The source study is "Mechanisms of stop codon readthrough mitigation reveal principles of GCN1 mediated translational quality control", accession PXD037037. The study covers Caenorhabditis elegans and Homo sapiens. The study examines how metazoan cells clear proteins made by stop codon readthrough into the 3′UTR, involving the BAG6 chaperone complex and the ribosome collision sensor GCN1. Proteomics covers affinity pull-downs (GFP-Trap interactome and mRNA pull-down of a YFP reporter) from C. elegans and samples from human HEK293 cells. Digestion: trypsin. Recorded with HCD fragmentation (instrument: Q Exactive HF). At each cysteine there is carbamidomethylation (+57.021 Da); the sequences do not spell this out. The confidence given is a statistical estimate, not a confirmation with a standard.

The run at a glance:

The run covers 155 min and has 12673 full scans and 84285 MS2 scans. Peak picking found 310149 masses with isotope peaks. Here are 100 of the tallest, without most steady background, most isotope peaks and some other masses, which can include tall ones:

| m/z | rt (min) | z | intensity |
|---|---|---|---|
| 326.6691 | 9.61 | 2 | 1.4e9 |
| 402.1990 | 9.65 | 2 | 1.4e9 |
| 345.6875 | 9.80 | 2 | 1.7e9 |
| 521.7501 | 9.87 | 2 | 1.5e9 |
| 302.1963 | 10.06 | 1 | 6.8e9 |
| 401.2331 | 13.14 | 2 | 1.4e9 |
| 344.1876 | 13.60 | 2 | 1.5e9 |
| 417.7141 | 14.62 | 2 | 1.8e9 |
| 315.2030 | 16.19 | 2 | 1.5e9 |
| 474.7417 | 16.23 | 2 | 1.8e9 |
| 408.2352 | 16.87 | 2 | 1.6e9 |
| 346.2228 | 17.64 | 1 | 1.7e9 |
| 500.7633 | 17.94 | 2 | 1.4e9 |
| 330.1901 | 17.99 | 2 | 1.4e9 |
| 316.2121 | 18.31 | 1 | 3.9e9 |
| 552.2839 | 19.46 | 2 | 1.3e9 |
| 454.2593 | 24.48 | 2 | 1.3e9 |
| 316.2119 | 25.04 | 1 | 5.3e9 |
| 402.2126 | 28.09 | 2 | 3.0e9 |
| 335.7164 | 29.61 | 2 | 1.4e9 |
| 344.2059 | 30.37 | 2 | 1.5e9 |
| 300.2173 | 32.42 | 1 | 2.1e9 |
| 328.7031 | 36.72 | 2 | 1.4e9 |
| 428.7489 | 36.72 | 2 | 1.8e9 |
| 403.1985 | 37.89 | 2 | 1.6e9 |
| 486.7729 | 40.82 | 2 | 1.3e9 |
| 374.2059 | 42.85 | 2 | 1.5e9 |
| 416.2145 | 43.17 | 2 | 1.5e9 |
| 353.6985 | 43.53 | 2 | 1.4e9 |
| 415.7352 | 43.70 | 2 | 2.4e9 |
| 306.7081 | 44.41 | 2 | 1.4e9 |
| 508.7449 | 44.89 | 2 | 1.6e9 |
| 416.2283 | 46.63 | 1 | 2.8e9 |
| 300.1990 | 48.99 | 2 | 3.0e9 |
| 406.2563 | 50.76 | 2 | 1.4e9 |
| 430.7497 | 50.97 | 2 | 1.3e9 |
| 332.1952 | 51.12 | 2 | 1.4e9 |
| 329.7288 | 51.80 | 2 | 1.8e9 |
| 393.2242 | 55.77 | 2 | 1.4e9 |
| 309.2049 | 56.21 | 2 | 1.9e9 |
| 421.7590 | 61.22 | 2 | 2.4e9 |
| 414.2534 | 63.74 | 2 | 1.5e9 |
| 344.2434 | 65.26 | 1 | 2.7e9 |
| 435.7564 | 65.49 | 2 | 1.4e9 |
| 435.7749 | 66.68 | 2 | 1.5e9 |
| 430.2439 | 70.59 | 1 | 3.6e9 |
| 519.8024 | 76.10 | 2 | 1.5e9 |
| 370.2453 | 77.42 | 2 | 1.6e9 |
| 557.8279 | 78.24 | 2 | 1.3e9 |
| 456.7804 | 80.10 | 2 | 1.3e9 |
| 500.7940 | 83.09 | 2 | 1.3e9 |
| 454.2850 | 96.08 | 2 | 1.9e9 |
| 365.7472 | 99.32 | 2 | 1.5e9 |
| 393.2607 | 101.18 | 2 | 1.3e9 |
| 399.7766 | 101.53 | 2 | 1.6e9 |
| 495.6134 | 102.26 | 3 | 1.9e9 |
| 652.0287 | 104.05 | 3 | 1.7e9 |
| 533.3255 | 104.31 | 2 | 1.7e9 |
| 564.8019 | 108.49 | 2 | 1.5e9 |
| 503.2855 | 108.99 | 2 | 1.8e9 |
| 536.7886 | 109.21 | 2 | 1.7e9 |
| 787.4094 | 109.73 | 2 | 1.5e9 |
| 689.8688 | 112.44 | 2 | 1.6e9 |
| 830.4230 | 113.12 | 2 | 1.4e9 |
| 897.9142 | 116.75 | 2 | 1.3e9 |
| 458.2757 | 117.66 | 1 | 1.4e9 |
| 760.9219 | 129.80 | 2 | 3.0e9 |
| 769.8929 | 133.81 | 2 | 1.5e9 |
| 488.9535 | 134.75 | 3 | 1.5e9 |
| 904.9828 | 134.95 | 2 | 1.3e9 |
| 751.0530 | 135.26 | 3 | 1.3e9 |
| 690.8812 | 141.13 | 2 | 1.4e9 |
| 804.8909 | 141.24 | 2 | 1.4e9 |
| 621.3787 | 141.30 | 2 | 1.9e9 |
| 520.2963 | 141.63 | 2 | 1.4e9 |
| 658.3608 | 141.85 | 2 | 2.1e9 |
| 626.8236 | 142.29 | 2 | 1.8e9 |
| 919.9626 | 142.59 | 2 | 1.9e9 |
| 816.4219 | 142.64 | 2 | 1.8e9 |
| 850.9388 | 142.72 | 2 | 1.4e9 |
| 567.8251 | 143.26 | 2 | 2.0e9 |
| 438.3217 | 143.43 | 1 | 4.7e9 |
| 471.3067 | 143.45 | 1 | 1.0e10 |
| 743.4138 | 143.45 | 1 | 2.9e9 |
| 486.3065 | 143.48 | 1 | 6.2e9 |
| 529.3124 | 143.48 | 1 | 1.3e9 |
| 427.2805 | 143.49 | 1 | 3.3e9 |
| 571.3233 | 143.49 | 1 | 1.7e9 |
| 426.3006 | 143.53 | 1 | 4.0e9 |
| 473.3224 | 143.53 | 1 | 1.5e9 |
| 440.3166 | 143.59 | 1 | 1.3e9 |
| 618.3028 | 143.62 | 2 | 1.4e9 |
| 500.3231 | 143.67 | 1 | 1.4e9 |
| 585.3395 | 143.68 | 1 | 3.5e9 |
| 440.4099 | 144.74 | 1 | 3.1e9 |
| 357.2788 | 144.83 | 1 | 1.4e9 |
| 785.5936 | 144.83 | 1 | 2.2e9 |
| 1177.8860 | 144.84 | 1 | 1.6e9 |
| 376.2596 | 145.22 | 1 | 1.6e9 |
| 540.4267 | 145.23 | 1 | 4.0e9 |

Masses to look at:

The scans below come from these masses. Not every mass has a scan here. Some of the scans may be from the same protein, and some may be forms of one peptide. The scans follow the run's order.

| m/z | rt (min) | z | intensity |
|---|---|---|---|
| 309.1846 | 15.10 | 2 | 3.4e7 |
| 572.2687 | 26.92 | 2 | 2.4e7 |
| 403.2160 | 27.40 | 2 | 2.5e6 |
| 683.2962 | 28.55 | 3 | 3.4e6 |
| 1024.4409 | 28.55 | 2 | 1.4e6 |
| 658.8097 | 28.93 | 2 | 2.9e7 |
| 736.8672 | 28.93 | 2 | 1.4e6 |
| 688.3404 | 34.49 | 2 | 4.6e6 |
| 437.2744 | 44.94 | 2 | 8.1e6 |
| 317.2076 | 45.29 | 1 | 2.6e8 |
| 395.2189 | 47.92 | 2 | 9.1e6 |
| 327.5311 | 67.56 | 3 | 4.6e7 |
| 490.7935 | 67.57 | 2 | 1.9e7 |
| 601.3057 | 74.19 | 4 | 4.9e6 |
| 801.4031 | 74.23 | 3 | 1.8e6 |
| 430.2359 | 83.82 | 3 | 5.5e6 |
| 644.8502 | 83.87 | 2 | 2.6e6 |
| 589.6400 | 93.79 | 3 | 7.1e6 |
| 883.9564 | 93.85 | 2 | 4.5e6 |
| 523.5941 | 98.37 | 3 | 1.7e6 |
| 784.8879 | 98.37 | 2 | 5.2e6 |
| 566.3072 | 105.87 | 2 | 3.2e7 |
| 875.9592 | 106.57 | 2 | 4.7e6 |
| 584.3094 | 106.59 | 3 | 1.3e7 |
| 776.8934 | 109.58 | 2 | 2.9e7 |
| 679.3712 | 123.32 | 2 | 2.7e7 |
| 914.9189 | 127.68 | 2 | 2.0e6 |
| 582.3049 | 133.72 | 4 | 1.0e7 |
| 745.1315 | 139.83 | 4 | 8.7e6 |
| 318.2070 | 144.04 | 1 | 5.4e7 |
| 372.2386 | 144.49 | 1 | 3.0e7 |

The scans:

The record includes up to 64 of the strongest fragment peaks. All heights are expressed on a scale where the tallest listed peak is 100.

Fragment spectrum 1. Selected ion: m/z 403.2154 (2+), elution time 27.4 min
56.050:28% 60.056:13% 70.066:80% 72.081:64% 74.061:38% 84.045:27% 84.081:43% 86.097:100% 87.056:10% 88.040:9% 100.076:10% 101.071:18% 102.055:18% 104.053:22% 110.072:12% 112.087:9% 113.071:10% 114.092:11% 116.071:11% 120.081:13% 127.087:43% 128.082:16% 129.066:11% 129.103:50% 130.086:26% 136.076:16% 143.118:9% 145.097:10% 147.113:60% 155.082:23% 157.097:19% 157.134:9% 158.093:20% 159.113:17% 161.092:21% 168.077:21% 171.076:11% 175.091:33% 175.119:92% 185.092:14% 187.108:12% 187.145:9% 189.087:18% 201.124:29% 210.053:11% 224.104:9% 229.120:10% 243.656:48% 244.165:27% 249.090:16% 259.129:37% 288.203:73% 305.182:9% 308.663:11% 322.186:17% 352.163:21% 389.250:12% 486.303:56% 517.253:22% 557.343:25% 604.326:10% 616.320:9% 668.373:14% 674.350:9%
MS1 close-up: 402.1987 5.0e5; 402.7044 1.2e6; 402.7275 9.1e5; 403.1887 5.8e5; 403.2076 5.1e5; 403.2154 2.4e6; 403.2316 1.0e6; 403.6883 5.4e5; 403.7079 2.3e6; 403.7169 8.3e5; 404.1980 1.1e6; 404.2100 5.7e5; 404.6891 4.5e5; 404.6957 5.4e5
Identified fragments: 175.119 y1, 288.203 y2, 389.250 y3, 486.303 y4, 243.656 y4++, 557.343 y5, 249.090 b2, 158.093 y1-NH3, 185.092 b2-CH4SO, 70.066 imm(P), 74.061 imm(T), 86.097 imm(L/I), 104.053 imm(M), 112.087 imm(R-NH3)
Suggested sequence: M[Oxidation]TAPTLR
Confidence: 0.98
Protein: Methionine--tRNA ligase, cytoplasmic (mars-1, Q20970)

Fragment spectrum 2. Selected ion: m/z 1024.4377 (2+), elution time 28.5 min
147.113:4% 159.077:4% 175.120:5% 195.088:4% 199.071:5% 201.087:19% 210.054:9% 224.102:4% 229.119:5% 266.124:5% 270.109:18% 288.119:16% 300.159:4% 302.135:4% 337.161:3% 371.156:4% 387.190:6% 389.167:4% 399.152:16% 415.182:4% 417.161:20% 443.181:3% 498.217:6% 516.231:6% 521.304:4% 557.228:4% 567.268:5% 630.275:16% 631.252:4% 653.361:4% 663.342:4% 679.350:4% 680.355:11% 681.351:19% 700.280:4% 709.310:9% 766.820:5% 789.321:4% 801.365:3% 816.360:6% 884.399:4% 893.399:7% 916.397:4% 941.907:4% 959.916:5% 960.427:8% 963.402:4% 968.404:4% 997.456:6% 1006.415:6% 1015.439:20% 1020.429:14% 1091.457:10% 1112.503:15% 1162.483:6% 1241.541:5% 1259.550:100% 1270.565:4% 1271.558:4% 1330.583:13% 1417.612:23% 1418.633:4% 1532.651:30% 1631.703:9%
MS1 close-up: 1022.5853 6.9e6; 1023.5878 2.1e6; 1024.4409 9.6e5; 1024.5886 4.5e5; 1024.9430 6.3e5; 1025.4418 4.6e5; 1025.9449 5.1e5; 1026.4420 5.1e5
Identified fragments: 963.402 y8, 1020.429 y9, 1091.457 y10, 1162.483 y11, 1259.550 y12, 630.275 y12++, 1330.583 y13, 1417.612 y14, 709.310 y14++, 1532.651 y15, 766.820 y15++, 1631.703 y16, 816.360 y16++, 916.397 y18++, 959.916 y19++, 288.119 b3, 417.161 b4, 516.231 b5, 631.252 b6, 789.321 b8, 893.399 b18++, 1241.541 y12-H2O, 199.071 b2-H2O, 270.109 b3-H2O, 399.152 b4-H2O, 498.217 b5-H2O, 700.280 b7-H2O, 884.399 b18-H2O++, 941.907 b19-H2O++, 389.167 a4, 1015.439 precursor-H2O++, 159.077 int SA, 201.087 int AE, 229.119 int EV, 302.135 int VDS, 371.156 int DSAP, 415.182 int AEVD
Suggested sequence: ESAEVDSAPAAGGRKDEDDE
Confidence: 0.99
Protein: Proteoglycan 4 (CELE_ZC449.5, Q23330)

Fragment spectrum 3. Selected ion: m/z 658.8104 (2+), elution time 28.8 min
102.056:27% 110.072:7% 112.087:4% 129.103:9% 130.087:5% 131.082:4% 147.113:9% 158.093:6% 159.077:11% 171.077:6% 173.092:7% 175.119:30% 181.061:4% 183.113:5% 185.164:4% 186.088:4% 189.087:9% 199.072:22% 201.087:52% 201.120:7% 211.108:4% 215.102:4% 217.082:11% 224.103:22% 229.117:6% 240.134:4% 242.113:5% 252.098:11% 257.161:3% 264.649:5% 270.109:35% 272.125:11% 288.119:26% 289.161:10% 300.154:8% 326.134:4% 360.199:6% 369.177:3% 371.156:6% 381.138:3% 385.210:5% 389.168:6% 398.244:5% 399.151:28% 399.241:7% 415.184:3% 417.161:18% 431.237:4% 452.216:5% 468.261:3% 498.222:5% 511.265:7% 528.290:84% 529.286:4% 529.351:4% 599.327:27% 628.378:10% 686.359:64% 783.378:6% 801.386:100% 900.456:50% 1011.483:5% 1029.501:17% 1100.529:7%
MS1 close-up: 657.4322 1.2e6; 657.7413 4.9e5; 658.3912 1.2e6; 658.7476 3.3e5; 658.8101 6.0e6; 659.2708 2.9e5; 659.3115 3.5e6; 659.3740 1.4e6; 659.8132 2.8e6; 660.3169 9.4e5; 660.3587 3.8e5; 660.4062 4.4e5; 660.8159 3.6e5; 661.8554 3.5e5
Compared with scan 2, the neutral mass is about 731.25 Da lighter. Recurring here: that scan's b3 and b4. Moved by the same mass: scan 2's y10 to 360.199 (y4 here), y11 to 431.237 (y5 here), y12 to 528.290 (y6 here), y13 to 599.327 (y7 here), y14 to 686.359 (y8 here).
Identified fragments: 175.119 y1, 289.161 y3, 360.199 y4, 431.237 y5, 528.290 y6, 599.327 y7, 686.359 y8, 801.386 y9, 900.456 y10, 1029.501 y11, 1100.529 y12, 217.082 b2, 288.119 b3, 417.161 b4, 158.093 y1-NH3, 511.265 y6-NH3, 783.378 y9-H2O, 1011.483 y11-H2O, 199.072 b2-H2O, 270.109 b3-H2O, 399.151 b4-H2O, 498.222 b5-H2O, 102.056 a1, 189.087 a2, 389.168 a4, 131.082 int SA-CO, 159.077 int SA, 173.092 int AE-CO, 186.088 int AGG, 201.087 int AE, 211.108 int EV-H2O, 215.102 int VD, 229.117 int EV, 240.134 int APA, 300.154 int AEV, 371.156 int DSAP, 415.184 int AEVD, 112.087 imm(R-NH3)
Suggested sequence: ESAEVDSAPAAGGR
Confidence: 0.99
Protein: Proteoglycan 4 (CELE_ZC449.5, Q23330)

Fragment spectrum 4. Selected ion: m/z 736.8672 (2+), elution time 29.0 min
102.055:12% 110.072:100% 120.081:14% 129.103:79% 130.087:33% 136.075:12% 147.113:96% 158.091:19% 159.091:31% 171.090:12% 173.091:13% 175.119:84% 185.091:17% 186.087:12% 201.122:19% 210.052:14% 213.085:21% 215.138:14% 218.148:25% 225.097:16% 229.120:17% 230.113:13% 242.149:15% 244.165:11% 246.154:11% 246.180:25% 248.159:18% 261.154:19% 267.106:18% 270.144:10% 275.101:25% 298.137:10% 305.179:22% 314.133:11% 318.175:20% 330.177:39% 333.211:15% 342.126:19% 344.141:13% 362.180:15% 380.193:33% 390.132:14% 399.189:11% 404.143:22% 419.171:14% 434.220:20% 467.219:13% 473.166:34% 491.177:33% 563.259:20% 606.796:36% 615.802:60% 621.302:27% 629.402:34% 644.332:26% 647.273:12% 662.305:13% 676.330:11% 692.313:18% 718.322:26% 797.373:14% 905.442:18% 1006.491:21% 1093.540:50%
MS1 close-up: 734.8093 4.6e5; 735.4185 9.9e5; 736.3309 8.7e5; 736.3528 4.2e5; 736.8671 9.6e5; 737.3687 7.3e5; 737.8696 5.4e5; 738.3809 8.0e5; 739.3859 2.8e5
Identified fragments: 147.113 y1, 218.148 y2, 305.179 y3, 434.220 y4, 563.259 y5, 905.442 y8, 1006.491 y9, 1093.540 y10, 615.802 y11++, 380.193 b3, 467.219 b4, 797.373 b7, 399.189 b7++, 129.103 y1-H2O, 130.087 y1-NH3, 201.122 y2-NH3, 606.796 y11-H2O++, 362.180 b3-H2O, 215.138 a2, 102.055 imm(E), 110.072 imm(H)
Suggested sequence: LEHSTTQIEESAK
Confidence: 0.99
Protein: Conserved oligomeric Golgi complex subunit 4 (cogc-4, Q95XZ0)

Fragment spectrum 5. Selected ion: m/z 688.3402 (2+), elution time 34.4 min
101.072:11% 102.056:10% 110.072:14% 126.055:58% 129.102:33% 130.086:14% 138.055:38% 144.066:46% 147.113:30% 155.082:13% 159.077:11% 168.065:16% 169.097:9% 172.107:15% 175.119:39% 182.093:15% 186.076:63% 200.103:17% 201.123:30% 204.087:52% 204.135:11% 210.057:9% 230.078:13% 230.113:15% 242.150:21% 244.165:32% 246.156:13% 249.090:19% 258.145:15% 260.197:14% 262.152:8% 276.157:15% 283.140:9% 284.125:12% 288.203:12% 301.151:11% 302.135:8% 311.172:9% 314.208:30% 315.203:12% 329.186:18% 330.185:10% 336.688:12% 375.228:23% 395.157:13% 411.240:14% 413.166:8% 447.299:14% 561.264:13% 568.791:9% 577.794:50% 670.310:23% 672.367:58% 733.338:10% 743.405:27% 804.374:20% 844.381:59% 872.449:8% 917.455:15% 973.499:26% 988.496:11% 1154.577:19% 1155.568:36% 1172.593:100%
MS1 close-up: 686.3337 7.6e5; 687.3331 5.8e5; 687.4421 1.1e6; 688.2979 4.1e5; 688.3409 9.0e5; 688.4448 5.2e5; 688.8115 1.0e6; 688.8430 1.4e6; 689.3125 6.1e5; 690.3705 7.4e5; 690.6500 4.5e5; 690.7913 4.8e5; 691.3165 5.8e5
Identified fragments: 175.119 y1, 262.152 y2, 672.367 y6, 336.688 y6++, 743.405 y7, 872.449 y8, 973.499 y9, 200.103 b2, 301.151 b3, 182.093 b2-H2O, 283.140 b3-H2O, 284.125 b3-NH3, 413.166 b4-NH3, 101.072 a1, 172.107 a2, 138.055 HexNAc fragment, 144.066 HexNAc fragment, 168.065 HexNAc-2H2O, 186.076 HexNAc-H2O, 204.087 HexNAc, 1172.593 Y0, 169.097 int AP, 201.123 int LS, 302.135 int ATE, 102.056 imm(E)
Suggested sequence: QATEAPAELSR, carrying O-linked sugar of composition HexNAc1 (+203.079 Da) at an undetermined site
Confidence: 0.90
Protein: Proteoglycan 4 (CELE_ZC449.5, Q23330)

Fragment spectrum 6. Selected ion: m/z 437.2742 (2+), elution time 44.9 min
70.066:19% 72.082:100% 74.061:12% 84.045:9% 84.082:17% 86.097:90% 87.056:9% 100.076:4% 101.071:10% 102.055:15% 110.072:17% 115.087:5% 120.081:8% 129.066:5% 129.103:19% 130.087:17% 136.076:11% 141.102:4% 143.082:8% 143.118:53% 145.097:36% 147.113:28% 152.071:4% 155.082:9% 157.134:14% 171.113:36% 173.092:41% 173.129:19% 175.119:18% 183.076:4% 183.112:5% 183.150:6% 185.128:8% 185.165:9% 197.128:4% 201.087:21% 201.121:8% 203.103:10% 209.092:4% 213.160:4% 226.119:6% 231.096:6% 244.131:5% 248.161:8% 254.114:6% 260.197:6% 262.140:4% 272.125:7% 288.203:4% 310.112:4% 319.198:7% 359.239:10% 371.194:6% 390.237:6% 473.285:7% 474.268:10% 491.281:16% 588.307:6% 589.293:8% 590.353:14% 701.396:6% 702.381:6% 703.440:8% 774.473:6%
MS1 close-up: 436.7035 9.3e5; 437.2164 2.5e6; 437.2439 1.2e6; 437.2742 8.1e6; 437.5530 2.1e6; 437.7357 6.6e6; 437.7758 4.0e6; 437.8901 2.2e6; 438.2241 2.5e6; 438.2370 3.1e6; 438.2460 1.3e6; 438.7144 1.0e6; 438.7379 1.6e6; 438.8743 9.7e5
Identified fragments: 147.113 y1, 248.161 y2, 319.198 y3, 390.237 y4, 491.281 y5, 590.353 y6, 703.440 y7, 774.473 y8, 171.113 b2, 129.103 y1-H2O, 130.087 y1-NH3, 143.118 a2, 115.087 int AA-CO, 143.082 int AA, 157.134 int AI-CO, 185.128 int AI, 185.165 int IV-CO, 213.160 int IV, 226.119 int TAA-H2O, 244.131 int TAA, 72.082 imm(V), 74.061 imm(T), 84.082 imm(K-NH3), 86.097 imm(L/I)
Suggested sequence: VAIVTAATK
Confidence: 0.99
Protein: Dehydrogenase/reductase SDR family member 4 (dhrs-4, G5EGA6)
Probably co-isolated: TALDNAIR (2+, m/z 437.24): 173.092 b2, 175.119 y1, 288.203 y2, 359.239 y3, 473.285 y4, 588.307 y5, 701.396 y6

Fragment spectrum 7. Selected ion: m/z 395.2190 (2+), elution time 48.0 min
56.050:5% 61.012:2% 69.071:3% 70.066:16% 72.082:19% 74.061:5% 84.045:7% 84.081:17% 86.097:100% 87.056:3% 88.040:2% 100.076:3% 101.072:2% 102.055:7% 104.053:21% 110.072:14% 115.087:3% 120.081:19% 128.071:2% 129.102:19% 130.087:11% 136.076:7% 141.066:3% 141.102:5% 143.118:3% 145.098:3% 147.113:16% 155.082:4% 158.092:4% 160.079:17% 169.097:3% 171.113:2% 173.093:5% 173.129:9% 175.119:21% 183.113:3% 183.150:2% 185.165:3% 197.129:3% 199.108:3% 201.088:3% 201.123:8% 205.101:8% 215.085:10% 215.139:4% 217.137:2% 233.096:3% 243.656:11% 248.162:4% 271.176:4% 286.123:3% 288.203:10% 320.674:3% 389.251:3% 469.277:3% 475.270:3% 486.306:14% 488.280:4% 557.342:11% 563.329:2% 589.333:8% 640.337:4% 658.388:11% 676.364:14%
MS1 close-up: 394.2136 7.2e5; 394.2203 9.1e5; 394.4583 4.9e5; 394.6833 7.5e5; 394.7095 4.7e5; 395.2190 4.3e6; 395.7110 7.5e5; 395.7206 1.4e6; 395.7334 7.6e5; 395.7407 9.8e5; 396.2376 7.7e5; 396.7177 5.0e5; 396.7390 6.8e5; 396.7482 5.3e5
Relative to scan 1, the neutral mass is about 15.99 Da lighter. Recurring here: scan 1's y1, y2, y3, y4, y4++ and y5. Moved by the same mass: that scan's b2 to 233.096.
Identified fragments: 175.119 y1, 288.203 y2, 389.251 y3, 486.306 y4, 243.656 y4++, 557.342 y5, 658.388 y6, 233.096 b2, 158.092 y1-NH3, 271.176 y2-NH3, 469.277 y4-NH3, 215.085 b2-H2O, 286.123 b3-H2O, 205.101 a2, 141.102 int AP-CO, 145.098 int TA-CO, 155.082 int TA-H2O, 169.097 int AP, 171.113 int PT-CO, 173.093 int TA, 197.129 int TL-H2O, 199.108 int PT, 215.139 int TL, 70.066 imm(P), 74.061 imm(T), 86.097 imm(L/I), 104.053 imm(M)
Suggested sequence: MTAPTLR
Confidence: 0.99
Protein: Methionine--tRNA ligase, cytoplasmic (mars-1, Q20970)

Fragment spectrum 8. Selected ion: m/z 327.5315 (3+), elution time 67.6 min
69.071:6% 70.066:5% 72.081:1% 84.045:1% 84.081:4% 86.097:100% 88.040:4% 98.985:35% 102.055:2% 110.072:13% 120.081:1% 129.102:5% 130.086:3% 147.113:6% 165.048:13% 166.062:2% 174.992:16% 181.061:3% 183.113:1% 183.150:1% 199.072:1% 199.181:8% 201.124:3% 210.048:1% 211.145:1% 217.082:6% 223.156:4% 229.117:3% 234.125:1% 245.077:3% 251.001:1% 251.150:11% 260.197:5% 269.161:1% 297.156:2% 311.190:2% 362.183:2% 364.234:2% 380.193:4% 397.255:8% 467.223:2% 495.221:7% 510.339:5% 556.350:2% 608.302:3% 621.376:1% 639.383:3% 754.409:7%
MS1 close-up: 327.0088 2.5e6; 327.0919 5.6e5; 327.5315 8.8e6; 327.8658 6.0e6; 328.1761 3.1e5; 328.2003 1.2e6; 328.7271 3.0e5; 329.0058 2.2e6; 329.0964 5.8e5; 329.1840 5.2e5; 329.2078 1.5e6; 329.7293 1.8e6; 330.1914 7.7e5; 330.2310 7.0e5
Identified fragments: 147.113 y1, 260.197 y2, 397.255 y3, 510.339 y4, 639.383 y5, 754.409 y6, 129.102 y1-H2O, 130.086 y1-NH3, 621.376 y5-H2O, 311.190 y5-H2O++, 199.181 a2, 201.124 int ID-CO, 217.082 int DE-CO, 223.156 int IH-CO, 229.117 int ID, 245.077 int DE, 251.150 int IH, 362.183 int EIH-H2O, 364.234 int IHL, 380.193 int EIH, 495.221 int DEIH, 84.045 imm(E-H2O), 84.081 imm(K-NH3), 86.097 imm(L/I), 88.040 imm(D), 102.055 imm(E), 110.072 imm(H)
Suggested sequence: IIDEIHLK
Confidence: 0.98
Protein: BAAT_C domain-containing protein (CELE_T05E7.1, O01862)

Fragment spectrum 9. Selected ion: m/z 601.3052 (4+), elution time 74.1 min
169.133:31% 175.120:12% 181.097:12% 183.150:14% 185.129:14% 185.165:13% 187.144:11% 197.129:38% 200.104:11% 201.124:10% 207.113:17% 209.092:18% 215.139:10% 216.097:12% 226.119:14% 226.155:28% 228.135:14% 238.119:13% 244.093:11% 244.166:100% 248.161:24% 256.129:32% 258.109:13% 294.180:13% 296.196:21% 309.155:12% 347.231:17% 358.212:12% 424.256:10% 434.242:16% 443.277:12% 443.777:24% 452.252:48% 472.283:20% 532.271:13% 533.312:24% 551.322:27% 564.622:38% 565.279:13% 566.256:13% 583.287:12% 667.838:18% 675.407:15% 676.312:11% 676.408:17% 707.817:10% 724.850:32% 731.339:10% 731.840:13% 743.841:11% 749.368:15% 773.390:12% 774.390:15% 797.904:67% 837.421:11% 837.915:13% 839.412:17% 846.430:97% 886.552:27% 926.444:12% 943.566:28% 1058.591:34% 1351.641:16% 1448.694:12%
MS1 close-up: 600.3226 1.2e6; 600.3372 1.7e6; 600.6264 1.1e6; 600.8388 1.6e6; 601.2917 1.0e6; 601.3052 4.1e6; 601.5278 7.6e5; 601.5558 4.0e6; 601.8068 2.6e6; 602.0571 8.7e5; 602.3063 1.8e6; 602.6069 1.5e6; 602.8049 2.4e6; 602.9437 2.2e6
Identified fragments: 244.166 y2, 358.212 y3, 667.838 y11++, 797.904 y13++, 532.271 y13+++, 846.430 y14++, 564.622 y14+++, 926.444 y15++, 256.129 b3, 452.252 b5, 551.322 b6, 837.915 b15++, 226.155 y2-H2O, 837.421 y14-H2O++, 238.119 b3-H2O, 434.242 b5-H2O, 533.312 b6-H2O, 228.135 a3, 424.256 a5, 169.133 int PV-CO, 197.129 int PV, 258.109 int EQ, 296.196 int PVV
Suggested sequence: PGTPVVCPPYTHRPDEQLNPK
Confidence: 0.99
Protein: Methionine--tRNA ligase, cytoplasmic (mars-1, Q20970)

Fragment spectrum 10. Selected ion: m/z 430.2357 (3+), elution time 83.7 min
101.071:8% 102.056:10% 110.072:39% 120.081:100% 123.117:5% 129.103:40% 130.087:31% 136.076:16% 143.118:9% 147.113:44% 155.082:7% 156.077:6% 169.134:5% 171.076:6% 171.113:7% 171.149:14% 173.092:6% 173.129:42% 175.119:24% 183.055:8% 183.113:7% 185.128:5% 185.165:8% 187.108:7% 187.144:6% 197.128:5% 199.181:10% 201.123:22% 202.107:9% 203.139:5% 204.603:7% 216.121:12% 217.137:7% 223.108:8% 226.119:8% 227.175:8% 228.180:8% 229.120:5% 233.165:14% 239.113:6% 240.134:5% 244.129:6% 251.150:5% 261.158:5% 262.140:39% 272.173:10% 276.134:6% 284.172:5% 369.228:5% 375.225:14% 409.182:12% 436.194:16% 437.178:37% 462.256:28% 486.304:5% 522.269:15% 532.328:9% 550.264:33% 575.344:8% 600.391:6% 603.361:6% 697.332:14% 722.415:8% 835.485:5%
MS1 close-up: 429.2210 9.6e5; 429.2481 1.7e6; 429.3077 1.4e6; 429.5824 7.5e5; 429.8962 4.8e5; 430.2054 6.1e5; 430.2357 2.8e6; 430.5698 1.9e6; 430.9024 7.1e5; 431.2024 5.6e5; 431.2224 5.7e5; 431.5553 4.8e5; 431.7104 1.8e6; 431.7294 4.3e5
Identified fragments: 147.113 y1, 262.140 y2, 375.225 y3, 462.256 y4, 575.344 y5, 722.415 y6, 835.485 y7, 129.103 y1-H2O, 130.087 y1-NH3, 244.129 y2-H2O, 436.194 b4-H2O, 437.178 b4-NH3, 550.264 b5-NH3, 697.332 b6-NH3, 101.071 a1, 173.129 int LS-CO, 183.113 int LS-H2O, 201.123 int LS, 229.120 int LD, 233.165 int IF-CO, 239.113 int TH, 251.150 int HI, 261.158 int IF, 110.072 imm(H), 120.081 imm(F)
Suggested sequence: QSTHIFLSLDK
Confidence: 0.99
Protein: Methionine--tRNA ligase, cytoplasmic (mars-1, Q20970)

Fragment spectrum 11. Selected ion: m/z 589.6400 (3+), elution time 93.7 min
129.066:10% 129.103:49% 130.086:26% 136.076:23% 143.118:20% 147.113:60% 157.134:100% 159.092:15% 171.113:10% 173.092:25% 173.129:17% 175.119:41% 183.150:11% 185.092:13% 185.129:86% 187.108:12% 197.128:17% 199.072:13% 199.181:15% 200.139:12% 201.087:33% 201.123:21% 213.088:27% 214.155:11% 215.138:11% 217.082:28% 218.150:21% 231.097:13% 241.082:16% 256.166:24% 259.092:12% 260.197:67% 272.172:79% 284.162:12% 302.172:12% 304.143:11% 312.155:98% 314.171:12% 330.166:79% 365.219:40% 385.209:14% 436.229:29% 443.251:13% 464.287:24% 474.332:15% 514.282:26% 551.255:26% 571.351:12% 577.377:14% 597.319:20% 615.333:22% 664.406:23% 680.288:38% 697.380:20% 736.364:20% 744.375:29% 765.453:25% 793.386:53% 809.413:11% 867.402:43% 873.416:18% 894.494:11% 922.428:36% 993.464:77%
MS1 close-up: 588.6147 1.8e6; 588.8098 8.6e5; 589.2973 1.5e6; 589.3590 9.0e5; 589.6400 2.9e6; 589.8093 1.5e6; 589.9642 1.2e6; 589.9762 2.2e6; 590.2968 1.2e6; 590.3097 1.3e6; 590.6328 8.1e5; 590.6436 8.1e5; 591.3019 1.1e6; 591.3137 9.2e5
Identified fragments: 147.113 y1, 218.150 y2, 365.219 y3, 464.287 y4, 577.377 y5, 664.406 y6, 765.453 y7, 894.494 y8, 304.143 b2, 514.282 b4, 615.333 b5, 744.375 b6, 873.416 b7, 129.103 y1-H2O, 130.086 y1-NH3, 200.139 y2-H2O, 201.123 y2-NH3, 597.319 b5-H2O, 809.413 b7-CH4SO, 284.162 int TSL-H2O, 302.172 int TSL
Suggested sequence: M[Oxidation]RPLTEEETSLVFAK
Confidence: 0.99
Protein: 60S ribosome subunit biogenesis protein NIP7 homolog (C43E11.9, P91154)

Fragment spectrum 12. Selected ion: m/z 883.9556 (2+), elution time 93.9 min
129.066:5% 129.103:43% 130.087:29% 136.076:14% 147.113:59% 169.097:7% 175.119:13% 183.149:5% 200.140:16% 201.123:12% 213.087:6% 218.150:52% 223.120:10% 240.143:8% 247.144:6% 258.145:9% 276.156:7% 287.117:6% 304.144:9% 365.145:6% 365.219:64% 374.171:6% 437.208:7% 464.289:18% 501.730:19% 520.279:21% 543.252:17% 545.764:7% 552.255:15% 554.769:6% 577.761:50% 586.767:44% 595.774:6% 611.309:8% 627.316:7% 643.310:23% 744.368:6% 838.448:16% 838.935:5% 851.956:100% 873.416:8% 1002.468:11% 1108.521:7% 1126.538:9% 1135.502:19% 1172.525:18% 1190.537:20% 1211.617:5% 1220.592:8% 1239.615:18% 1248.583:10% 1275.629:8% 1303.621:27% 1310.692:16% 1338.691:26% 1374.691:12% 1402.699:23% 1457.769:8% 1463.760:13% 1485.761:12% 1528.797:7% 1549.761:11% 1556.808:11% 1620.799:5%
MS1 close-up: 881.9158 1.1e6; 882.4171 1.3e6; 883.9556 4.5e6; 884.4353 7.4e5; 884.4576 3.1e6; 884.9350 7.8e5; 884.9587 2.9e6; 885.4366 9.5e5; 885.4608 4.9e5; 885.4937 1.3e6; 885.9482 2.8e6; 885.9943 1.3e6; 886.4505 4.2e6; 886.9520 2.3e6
Same neutral mass as scan 11, at another charge and at about the same time. Shared peaks include that scan's b2, b6, b7, y1, y2, y3 and y4.
Identified fragments: 147.113 y1, 218.150 y2, 365.219 y3, 464.289 y4, 627.316 y11++, 1463.760 y13, 304.144 b2, 744.368 b6, 873.416 b7, 437.208 b7++, 1002.468 b8, 501.730 b8++, 552.255 b9++, 1190.537 b10, 595.774 b10++, 1303.621 b11, 1402.699 b12, 1549.761 b13, 1620.799 b14, 129.103 y1-H2O, 130.087 y1-NH3, 200.140 y2-H2O, 201.123 y2-NH3, 287.117 b2-NH3, 543.252 b9-H2O++, 1126.538 b10-CH4SO, 1172.525 b10-H2O, 586.767 b10-H2O++, 1239.615 b11-CH4SO, 643.310 b11-H2O++, 1338.691 b12-CH4SO, 1485.761 b13-CH4SO, 1275.629 a11, 1374.691 a12, 851.956 precursor-CH4SO++, 247.144 int VF
Suggested sequence: M[Oxidation]RPLTEEETSLVFAK
Confidence: 0.99
Protein: 60S ribosome subunit biogenesis protein NIP7 homolog (C43E11.9, P91154)

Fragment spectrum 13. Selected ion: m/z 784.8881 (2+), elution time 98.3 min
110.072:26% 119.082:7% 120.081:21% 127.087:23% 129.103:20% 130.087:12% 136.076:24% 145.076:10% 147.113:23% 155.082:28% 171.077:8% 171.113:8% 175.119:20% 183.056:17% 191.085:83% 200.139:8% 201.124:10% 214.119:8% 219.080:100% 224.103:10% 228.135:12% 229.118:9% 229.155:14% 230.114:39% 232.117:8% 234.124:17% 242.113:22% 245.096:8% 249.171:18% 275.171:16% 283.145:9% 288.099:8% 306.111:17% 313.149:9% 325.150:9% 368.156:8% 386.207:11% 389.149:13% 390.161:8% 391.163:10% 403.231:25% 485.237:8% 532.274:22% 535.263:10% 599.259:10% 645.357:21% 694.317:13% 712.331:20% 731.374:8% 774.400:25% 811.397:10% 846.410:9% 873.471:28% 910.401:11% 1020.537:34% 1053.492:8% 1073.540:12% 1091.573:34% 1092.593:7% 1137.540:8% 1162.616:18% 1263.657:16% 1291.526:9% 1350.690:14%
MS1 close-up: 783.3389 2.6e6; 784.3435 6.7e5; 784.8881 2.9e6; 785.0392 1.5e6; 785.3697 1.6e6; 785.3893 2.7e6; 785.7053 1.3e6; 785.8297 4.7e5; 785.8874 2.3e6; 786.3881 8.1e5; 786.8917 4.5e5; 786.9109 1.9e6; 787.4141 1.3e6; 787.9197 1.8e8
Identified fragments: 147.113 y1, 275.171 y3, 403.231 y4, 532.274 y5, 645.357 y6, 774.400 y7, 873.471 y8, 1020.537 y9, 1091.573 y10, 1162.616 y11, 1263.657 y12, 1350.690 y13, 219.080 b2, 306.111 b3, 129.103 y1-H2O, 130.087 y1-NH3, 200.139 y2-H2O, 201.124 y2-NH3, 386.207 y4-NH3, 155.082 b2-CH4SO, 242.113 b3-CH4SO, 288.099 b3-H2O, 389.149 b4-H2O, 485.237 b6-CH4SO, 731.374 b8-CH4SO, 191.085 a2, 229.118 int VE, 120.081 imm(F)
Suggested sequence: M[Oxidation]ASTAAFVELEQGAK
Confidence: 0.99
Protein: Methionine--tRNA ligase, cytoplasmic (mars-1, Q20970)
Probably co-isolated: TEHGSTVVQNVNIDM[Oxidation]IYGGM[Oxidation]R (3+, m/z 785.04): 175.119 y1, 368.156 b3, 599.259 y5, 712.331 b7, 811.397 b8, 1053.492 b10

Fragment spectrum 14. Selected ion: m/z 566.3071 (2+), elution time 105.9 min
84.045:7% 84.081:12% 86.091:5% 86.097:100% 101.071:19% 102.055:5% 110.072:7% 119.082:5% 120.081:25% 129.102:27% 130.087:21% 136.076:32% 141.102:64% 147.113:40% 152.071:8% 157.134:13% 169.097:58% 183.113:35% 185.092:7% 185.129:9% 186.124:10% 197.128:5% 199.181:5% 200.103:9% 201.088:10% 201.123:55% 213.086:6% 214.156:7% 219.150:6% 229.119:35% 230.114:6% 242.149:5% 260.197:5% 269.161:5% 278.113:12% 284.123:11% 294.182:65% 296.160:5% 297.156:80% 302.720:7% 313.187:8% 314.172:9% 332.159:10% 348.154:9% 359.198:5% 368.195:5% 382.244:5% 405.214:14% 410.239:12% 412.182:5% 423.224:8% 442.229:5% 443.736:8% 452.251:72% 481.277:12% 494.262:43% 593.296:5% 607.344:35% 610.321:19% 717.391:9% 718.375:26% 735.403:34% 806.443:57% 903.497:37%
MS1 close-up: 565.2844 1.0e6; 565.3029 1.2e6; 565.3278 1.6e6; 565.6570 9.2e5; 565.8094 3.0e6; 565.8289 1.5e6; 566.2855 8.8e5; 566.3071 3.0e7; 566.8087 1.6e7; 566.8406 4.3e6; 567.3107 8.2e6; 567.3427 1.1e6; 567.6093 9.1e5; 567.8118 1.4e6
Identified fragments: 147.113 y1, 294.182 y2, 423.224 y3, 494.262 y4, 607.344 y5, 735.403 y6, 806.443 y7, 903.497 y8, 452.251 y8++, 229.119 b2, 129.102 y1-H2O, 130.087 y1-NH3, 405.214 y3-H2O, 717.391 y6-H2O, 718.375 y6-NH3, 359.198 y6-H2O++, 443.736 y8-NH3++, 201.123 a2, 141.102 int PA-CO, 157.134 int IA-CO, 169.097 int PA, 185.092 int DP-CO, 185.129 int IA, 200.103 int AQ, 201.088 int AE, 213.086 int DP, 214.156 int QI-CO, 242.149 int QI, 284.123 int DPA, 296.160 int IAE-H2O, 297.156 int PAQ, 313.187 int AQI, 314.172 int IAE, 348.154 int AEF, 410.239 int PAQI, 412.182 int DPAQ, 442.229 int QIAE, 481.277 int PAQIA, 610.321 int PAQIAE, 84.045 imm(E-H2O), 84.081 imm(K-NH3), 86.097 imm(L/I), 101.071 imm(Q), 102.055 imm(E), 120.081 imm(F)
Suggested sequence: LDPAQIAEFK
Confidence: 0.99
Protein: Methionine--tRNA ligase, cytoplasmic (mars-1, Q20970)

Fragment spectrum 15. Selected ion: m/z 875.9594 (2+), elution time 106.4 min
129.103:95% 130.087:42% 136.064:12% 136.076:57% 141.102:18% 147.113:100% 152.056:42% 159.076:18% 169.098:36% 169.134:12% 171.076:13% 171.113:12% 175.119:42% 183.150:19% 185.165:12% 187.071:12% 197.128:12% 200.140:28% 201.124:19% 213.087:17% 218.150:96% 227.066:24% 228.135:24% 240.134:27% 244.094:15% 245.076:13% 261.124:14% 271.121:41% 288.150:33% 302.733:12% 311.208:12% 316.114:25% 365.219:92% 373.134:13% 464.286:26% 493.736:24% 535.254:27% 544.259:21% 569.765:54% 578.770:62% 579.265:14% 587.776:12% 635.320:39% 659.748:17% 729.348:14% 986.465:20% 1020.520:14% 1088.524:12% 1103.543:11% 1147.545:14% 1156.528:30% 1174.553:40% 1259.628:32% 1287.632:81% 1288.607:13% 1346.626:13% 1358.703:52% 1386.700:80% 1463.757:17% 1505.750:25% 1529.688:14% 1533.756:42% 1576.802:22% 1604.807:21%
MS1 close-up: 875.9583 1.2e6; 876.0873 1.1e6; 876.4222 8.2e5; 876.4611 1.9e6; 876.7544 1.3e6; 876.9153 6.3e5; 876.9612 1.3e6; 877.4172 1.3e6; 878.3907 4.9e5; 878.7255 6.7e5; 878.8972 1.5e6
Compared with scan 12, this peptide measures about 15.99 Da lighter. Shared peaks include that scan's y1, y2, y3, y4 and y13. Shifted by that mass, divided by the ion's charge: scan 12's b2 to 288.150, b8 to 986.465, b8++ to 493.736, b9++ to 544.259, b10 to 1174.553.
Identified fragments: 147.113 y1, 218.150 y2, 365.219 y3, 464.286 y4, 1463.757 y13, 288.150 b2, 986.465 b8, 493.736 b8++, 544.259 b9++, 1174.553 b10, 587.776 b10++, 1287.632 b11, 1386.700 b12, 1533.756 b13, 1604.807 b14, 129.103 y1-H2O, 130.087 y1-NH3, 200.140 y2-H2O, 201.124 y2-NH3, 271.121 b2-NH3, 535.254 b9-H2O++, 1156.528 b10-H2O, 578.770 b10-H2O++, 579.265 b10-NH3++, 635.320 b11-H2O++, 1259.628 a11, 1358.703 a12, 1576.802 a14
Suggested sequence: MRPLTEEETSLVFAK
Confidence: 0.99
Protein: 60S ribosome subunit biogenesis protein NIP7 homolog (C43E11.9, P91154)

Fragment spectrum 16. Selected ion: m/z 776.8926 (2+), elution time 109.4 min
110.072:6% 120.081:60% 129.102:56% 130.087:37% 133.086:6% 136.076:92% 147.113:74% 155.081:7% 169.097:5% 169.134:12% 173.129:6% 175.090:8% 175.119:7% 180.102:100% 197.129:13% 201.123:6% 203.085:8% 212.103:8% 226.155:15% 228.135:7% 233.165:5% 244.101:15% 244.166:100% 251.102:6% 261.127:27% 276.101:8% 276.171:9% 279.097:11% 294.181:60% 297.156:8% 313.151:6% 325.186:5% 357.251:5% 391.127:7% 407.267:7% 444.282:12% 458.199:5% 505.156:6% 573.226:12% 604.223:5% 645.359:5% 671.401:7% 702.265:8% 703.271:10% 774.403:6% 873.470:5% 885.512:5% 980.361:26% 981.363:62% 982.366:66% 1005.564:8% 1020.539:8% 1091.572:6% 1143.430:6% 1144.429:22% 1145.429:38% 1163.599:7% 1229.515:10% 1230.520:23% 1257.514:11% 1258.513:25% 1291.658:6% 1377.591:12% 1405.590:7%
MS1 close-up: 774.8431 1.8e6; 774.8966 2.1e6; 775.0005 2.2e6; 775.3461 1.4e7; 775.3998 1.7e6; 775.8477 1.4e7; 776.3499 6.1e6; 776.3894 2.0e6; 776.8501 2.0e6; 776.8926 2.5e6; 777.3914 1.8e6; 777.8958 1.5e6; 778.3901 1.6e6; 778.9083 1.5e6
Identified fragments: 147.113 y1, 244.166 y2, 357.251 y3, 444.282 y4, 885.512 y8, 1163.599 y10, 1291.658 y11, 261.127 b2, 129.102 y1-H2O, 130.087 y1-NH3, 226.155 y2-H2O, 197.129 b2-CH4SO, 325.186 b3-CH4SO, 391.127 int M[Oxidation]QD, 136.076 imm(Y)
Suggested sequence: LM[Oxidation]QDYDVNISIPK selected as M+1
Confidence: 0.90
Protein: K Homology domain-containing protein (vgln-1, Q17832)
Probably co-isolated: MASTAAFVELEQGAK (2+, m/z 776.89): 203.085 b2, 645.359 y6, 774.403 y7, 873.470 y8, 1020.539 y9, 1091.572 y10

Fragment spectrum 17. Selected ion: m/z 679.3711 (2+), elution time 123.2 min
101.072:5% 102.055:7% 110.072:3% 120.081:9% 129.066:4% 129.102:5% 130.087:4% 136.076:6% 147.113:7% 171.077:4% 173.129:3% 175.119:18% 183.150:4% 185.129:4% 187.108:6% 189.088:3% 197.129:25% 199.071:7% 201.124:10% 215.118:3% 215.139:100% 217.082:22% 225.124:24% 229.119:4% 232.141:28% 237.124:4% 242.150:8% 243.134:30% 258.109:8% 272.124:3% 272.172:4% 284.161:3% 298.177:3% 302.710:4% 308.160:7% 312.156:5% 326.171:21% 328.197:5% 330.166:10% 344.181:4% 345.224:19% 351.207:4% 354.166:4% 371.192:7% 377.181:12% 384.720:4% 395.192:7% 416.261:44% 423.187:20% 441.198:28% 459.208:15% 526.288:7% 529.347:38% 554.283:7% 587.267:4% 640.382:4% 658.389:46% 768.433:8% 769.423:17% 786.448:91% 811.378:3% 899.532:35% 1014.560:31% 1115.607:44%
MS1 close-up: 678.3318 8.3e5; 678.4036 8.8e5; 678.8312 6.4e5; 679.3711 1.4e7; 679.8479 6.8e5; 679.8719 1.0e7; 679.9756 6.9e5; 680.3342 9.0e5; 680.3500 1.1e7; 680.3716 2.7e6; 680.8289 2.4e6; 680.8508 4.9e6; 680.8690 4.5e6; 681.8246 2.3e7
Identified fragments: 175.119 y1, 232.141 y2, 345.224 y3, 416.261 y4, 529.347 y5, 658.389 y6, 786.448 y7, 899.532 y8, 1014.560 y9, 1115.607 y10, 243.134 b2, 344.181 b3, 459.208 b4, 328.197 y3-NH3, 640.382 y6-H2O, 768.433 y7-H2O, 769.423 y7-NH3, 384.720 y7-H2O++, 225.124 b2-H2O, 326.171 b3-H2O, 441.198 b4-H2O, 554.283 b5-H2O, 811.378 b7-H2O, 102.055 a1, 215.139 a2, 185.129 int IA, 189.088 int TD-CO, 199.071 int TD-H2O, 201.124 int DI-CO, 217.082 int TD, 229.119 int DI, 242.150 int IQ, 258.109 int QE, 312.156 int LTD-H2O, 330.166 int LTD, 371.192 int IQE, 101.072 imm(Q)
Suggested sequence: ELTDIQEIALGR
Confidence: 0.99
Protein: Dehydrogenase/reductase SDR family member 4 (dhrs-4, G5EGA6)

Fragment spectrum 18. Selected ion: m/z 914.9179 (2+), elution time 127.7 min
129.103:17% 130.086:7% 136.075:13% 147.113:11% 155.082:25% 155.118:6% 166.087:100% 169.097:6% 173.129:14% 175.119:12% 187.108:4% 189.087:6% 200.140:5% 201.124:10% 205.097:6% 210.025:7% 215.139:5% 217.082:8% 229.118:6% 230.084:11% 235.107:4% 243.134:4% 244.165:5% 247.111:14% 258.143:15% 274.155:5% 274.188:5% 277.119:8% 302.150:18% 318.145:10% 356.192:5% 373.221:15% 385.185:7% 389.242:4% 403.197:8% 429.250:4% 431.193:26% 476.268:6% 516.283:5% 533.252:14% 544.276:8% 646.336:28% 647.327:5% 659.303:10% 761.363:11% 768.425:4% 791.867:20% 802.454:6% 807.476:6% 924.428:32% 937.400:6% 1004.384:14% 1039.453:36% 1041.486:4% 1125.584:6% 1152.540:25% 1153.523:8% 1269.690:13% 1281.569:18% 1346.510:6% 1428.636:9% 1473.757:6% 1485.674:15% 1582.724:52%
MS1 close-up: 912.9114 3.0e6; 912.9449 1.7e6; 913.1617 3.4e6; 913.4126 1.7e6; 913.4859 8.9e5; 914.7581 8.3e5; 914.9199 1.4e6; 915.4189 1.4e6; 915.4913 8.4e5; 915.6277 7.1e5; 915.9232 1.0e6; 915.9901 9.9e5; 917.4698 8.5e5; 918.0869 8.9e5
Identified fragments: 175.119 y1, 373.221 y3, 533.252 y4, 646.336 y5, 761.363 y6, 924.428 y7, 1039.453 y8, 1152.540 y9, 1485.674 y12, 1582.724 y13, 791.867 y13++, 247.111 b2, 356.192 y3-NH3, 302.150 int PGF, 431.193 int PGFE, 544.276 int PGFEI, 659.303 int PGFEID, 136.075 imm(Y)
Suggested sequence: VM[Oxidation]PGFEIDYDICPTR
Confidence: 0.99
Protein: L-threonine 3-dehydrogenase, mitochondrial (CELE_F08F3.4, Q22945)
Probably co-isolated: SIGVSNYEIVHLEELK (2+, m/z 915.49): 147.113 y1, 201.124 b2, 258.143 b3, 389.242 y3, 768.425 y6, 1473.757 y12

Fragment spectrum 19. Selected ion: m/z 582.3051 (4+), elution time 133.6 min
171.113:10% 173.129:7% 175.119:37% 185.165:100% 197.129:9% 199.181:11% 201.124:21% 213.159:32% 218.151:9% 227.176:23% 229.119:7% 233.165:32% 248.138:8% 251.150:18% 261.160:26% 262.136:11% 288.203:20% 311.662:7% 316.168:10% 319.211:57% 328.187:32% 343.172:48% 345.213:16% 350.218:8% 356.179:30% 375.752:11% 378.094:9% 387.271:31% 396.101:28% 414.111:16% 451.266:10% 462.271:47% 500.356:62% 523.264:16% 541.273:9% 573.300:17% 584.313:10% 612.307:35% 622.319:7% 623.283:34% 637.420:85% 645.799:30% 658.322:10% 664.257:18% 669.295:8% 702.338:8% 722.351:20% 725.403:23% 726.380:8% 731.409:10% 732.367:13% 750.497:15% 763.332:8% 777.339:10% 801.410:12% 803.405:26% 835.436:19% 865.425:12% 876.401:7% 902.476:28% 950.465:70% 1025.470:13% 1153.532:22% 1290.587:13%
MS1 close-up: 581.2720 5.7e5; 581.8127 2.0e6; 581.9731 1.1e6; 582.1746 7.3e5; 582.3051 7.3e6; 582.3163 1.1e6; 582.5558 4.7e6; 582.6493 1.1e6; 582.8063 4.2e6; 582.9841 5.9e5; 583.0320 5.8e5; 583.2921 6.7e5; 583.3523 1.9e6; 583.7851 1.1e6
Identified fragments: 175.119 y1, 288.203 y2, 451.266 y3, 1025.470 y8, 1153.532 y9, 1290.587 y10, 645.799 y10++, 702.338 y11++, 801.410 y13++, 343.172 b3, 541.273 b5, 612.307 b6, 725.403 b7, 462.271 b9++, 523.264 b5-H2O, 262.136 b5-H2O++, 584.313 a6, 350.218 int VLH
Suggested sequence: RADPTALVVLHQCDLGEYLR
Confidence: 0.99
Protein: 60S ribosome subunit biogenesis protein NIP7 homolog (C43E11.9, P91154)

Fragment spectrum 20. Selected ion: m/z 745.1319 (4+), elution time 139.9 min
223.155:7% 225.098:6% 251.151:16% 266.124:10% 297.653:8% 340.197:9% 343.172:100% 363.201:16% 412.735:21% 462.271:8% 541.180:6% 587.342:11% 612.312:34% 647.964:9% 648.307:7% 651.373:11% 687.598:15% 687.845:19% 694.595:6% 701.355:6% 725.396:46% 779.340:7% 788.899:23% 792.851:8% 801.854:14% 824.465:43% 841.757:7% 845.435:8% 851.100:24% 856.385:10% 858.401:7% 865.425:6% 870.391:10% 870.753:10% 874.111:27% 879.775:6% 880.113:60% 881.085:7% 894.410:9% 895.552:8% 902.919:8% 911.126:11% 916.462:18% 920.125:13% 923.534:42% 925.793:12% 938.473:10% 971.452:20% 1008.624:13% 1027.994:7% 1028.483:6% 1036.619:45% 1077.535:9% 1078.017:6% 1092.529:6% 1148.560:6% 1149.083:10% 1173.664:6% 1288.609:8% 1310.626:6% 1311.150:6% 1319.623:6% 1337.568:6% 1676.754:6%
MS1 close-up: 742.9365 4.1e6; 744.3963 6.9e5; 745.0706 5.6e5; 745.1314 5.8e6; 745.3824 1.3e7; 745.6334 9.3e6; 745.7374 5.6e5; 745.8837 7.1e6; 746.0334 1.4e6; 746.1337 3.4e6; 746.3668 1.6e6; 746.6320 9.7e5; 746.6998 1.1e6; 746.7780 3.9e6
Compared with scan 19, the neutral mass is about 651.31 Da heavier. The peaks in common include scan 19's b3, b6, b7 and b9++. Moved by the same mass, divided by the ion's charge: that scan's y8 to 1676.754 (y14 here), y10++ to 971.452 (y16++ here), y11++ to 1027.994 (y17++ here).
Identified fragments: 340.197 y3, 1288.609 y11, 701.355 y12++, 1676.754 y14, 902.919 y15++, 971.452 y16++, 647.964 y16+++, 1027.994 y17++, 1077.535 y18++, 343.172 b3, 612.312 b6, 725.396 b7, 363.201 b7++, 824.465 b8, 412.735 b8++, 923.534 b9, 462.271 b9++, 1036.619 b10, 1173.664 b11, 587.342 b11++, 651.373 b12++, 788.899 b14++, 845.435 b15++, 938.473 b17++, 851.100 b22+++, 880.113 b23+++, 925.793 b24+++, 894.410 y15-NH3++, 297.653 b6-H2O++, 865.425 b16-NH3++, 1311.150 b23-NH3++, 1008.624 a10, 223.155 int LH-CO, 225.098 int SH, 251.151 int LH, 266.124 int HQ, 541.180 int HQCD
Suggested sequence: RADPTALVVLHQCDLGEYLRNESHLA
Confidence: 0.99
Protein: 60S ribosome subunit biogenesis protein NIP7 homolog (C43E11.9, P91154)

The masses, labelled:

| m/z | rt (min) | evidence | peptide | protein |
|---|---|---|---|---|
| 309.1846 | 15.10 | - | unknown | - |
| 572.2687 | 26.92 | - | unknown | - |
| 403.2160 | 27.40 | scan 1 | M[Oxidation]TAPTLR | mars-1 |
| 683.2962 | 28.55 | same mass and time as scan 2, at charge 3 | ESAEVDSAPAAGGRKDEDDE | Proteoglycan 4 (Q23330) |
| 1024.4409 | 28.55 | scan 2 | ESAEVDSAPAAGGRKDEDDE | Proteoglycan 4 (Q23330) |
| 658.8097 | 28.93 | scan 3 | ESAEVDSAPAAGGR | Proteoglycan 4 (Q23330) |
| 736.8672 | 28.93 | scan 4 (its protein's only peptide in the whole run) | LEHSTTQIEESAK | cogc-4 (rests on one peptide) |
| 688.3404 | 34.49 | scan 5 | QATEAPAELSR with O-linked sugar of composition HexNAc1 (+203.079 Da) (unlocalised) | Proteoglycan 4 (Q23330) |
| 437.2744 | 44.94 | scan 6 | VAIVTAATK | dhrs-4 |
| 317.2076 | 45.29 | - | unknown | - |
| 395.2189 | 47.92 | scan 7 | MTAPTLR | mars-1 |
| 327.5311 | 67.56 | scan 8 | IIDEIHLK | BAAT_C domain-containing protein (O01862) |
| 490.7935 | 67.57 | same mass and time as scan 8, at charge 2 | IIDEIHLK | BAAT_C domain-containing protein (O01862) |
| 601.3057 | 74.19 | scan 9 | PGTPVVCPPYTHRPDEQLNPK | mars-1 |
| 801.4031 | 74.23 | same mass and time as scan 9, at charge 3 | PGTPVVCPPYTHRPDEQLNPK | mars-1 |
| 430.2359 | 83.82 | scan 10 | QSTHIFLSLDK | mars-1 |
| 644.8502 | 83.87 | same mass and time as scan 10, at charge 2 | QSTHIFLSLDK | mars-1 |
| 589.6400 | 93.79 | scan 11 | M[Oxidation]RPLTEEETSLVFAK | C43E11.9 |
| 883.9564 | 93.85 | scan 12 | M[Oxidation]RPLTEEETSLVFAK | C43E11.9 |
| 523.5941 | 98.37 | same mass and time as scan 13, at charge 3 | M[Oxidation]ASTAAFVELEQGAK | mars-1 |
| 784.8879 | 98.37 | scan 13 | M[Oxidation]ASTAAFVELEQGAK | mars-1 |
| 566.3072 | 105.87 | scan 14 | LDPAQIAEFK | mars-1 |
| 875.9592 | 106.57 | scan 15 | MRPLTEEETSLVFAK | C43E11.9 |
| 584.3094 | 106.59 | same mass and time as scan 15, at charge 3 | MRPLTEEETSLVFAK | C43E11.9 |
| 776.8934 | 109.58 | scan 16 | LM[Oxidation]QDYDVNISIPK selected as M+1 | vgln-1 |
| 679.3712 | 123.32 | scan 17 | ELTDIQEIALGR | dhrs-4 |
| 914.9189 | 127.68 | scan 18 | VM[Oxidation]PGFEIDYDICPTR | L-threonine 3-dehydrogenase, mitochondrial (Q22945) |
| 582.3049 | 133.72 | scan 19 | RADPTALVVLHQCDLGEYLR | C43E11.9 |
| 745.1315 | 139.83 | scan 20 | RADPTALVVLHQCDLGEYLRNESHLA | C43E11.9 |
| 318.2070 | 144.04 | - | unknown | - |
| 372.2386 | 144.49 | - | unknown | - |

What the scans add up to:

- Scans 1, 7, 9, 10, 13 and 14: 5 peptides of Methionine--tRNA ligase, cytoplasmic (mars-1, Q20970). These scans cover residues 217-227, 577-586, 624-638, 852-872 and 906-912 of its 917 residues.
- Scans 2, 3 and 5: 3 peptides of Proteoglycan 4 (CELE_ZC449.5, Q23330). These scans cover residues 393-403 and 474-493 of its 493 residues.
- Scans 6 and 17: 2 peptides of Dehydrogenase/reductase SDR family member 4 (dhrs-4, G5EGA6). These scans cover residues 12-20 and 212-223 of its 260 residues.
- Scans 11, 12, 15, 19 and 20: 3 peptides of 60S ribosome subunit biogenesis protein NIP7 homolog (C43E11.9, P91154). These scans cover residues 1-15 and 155-180 of its 180 residues.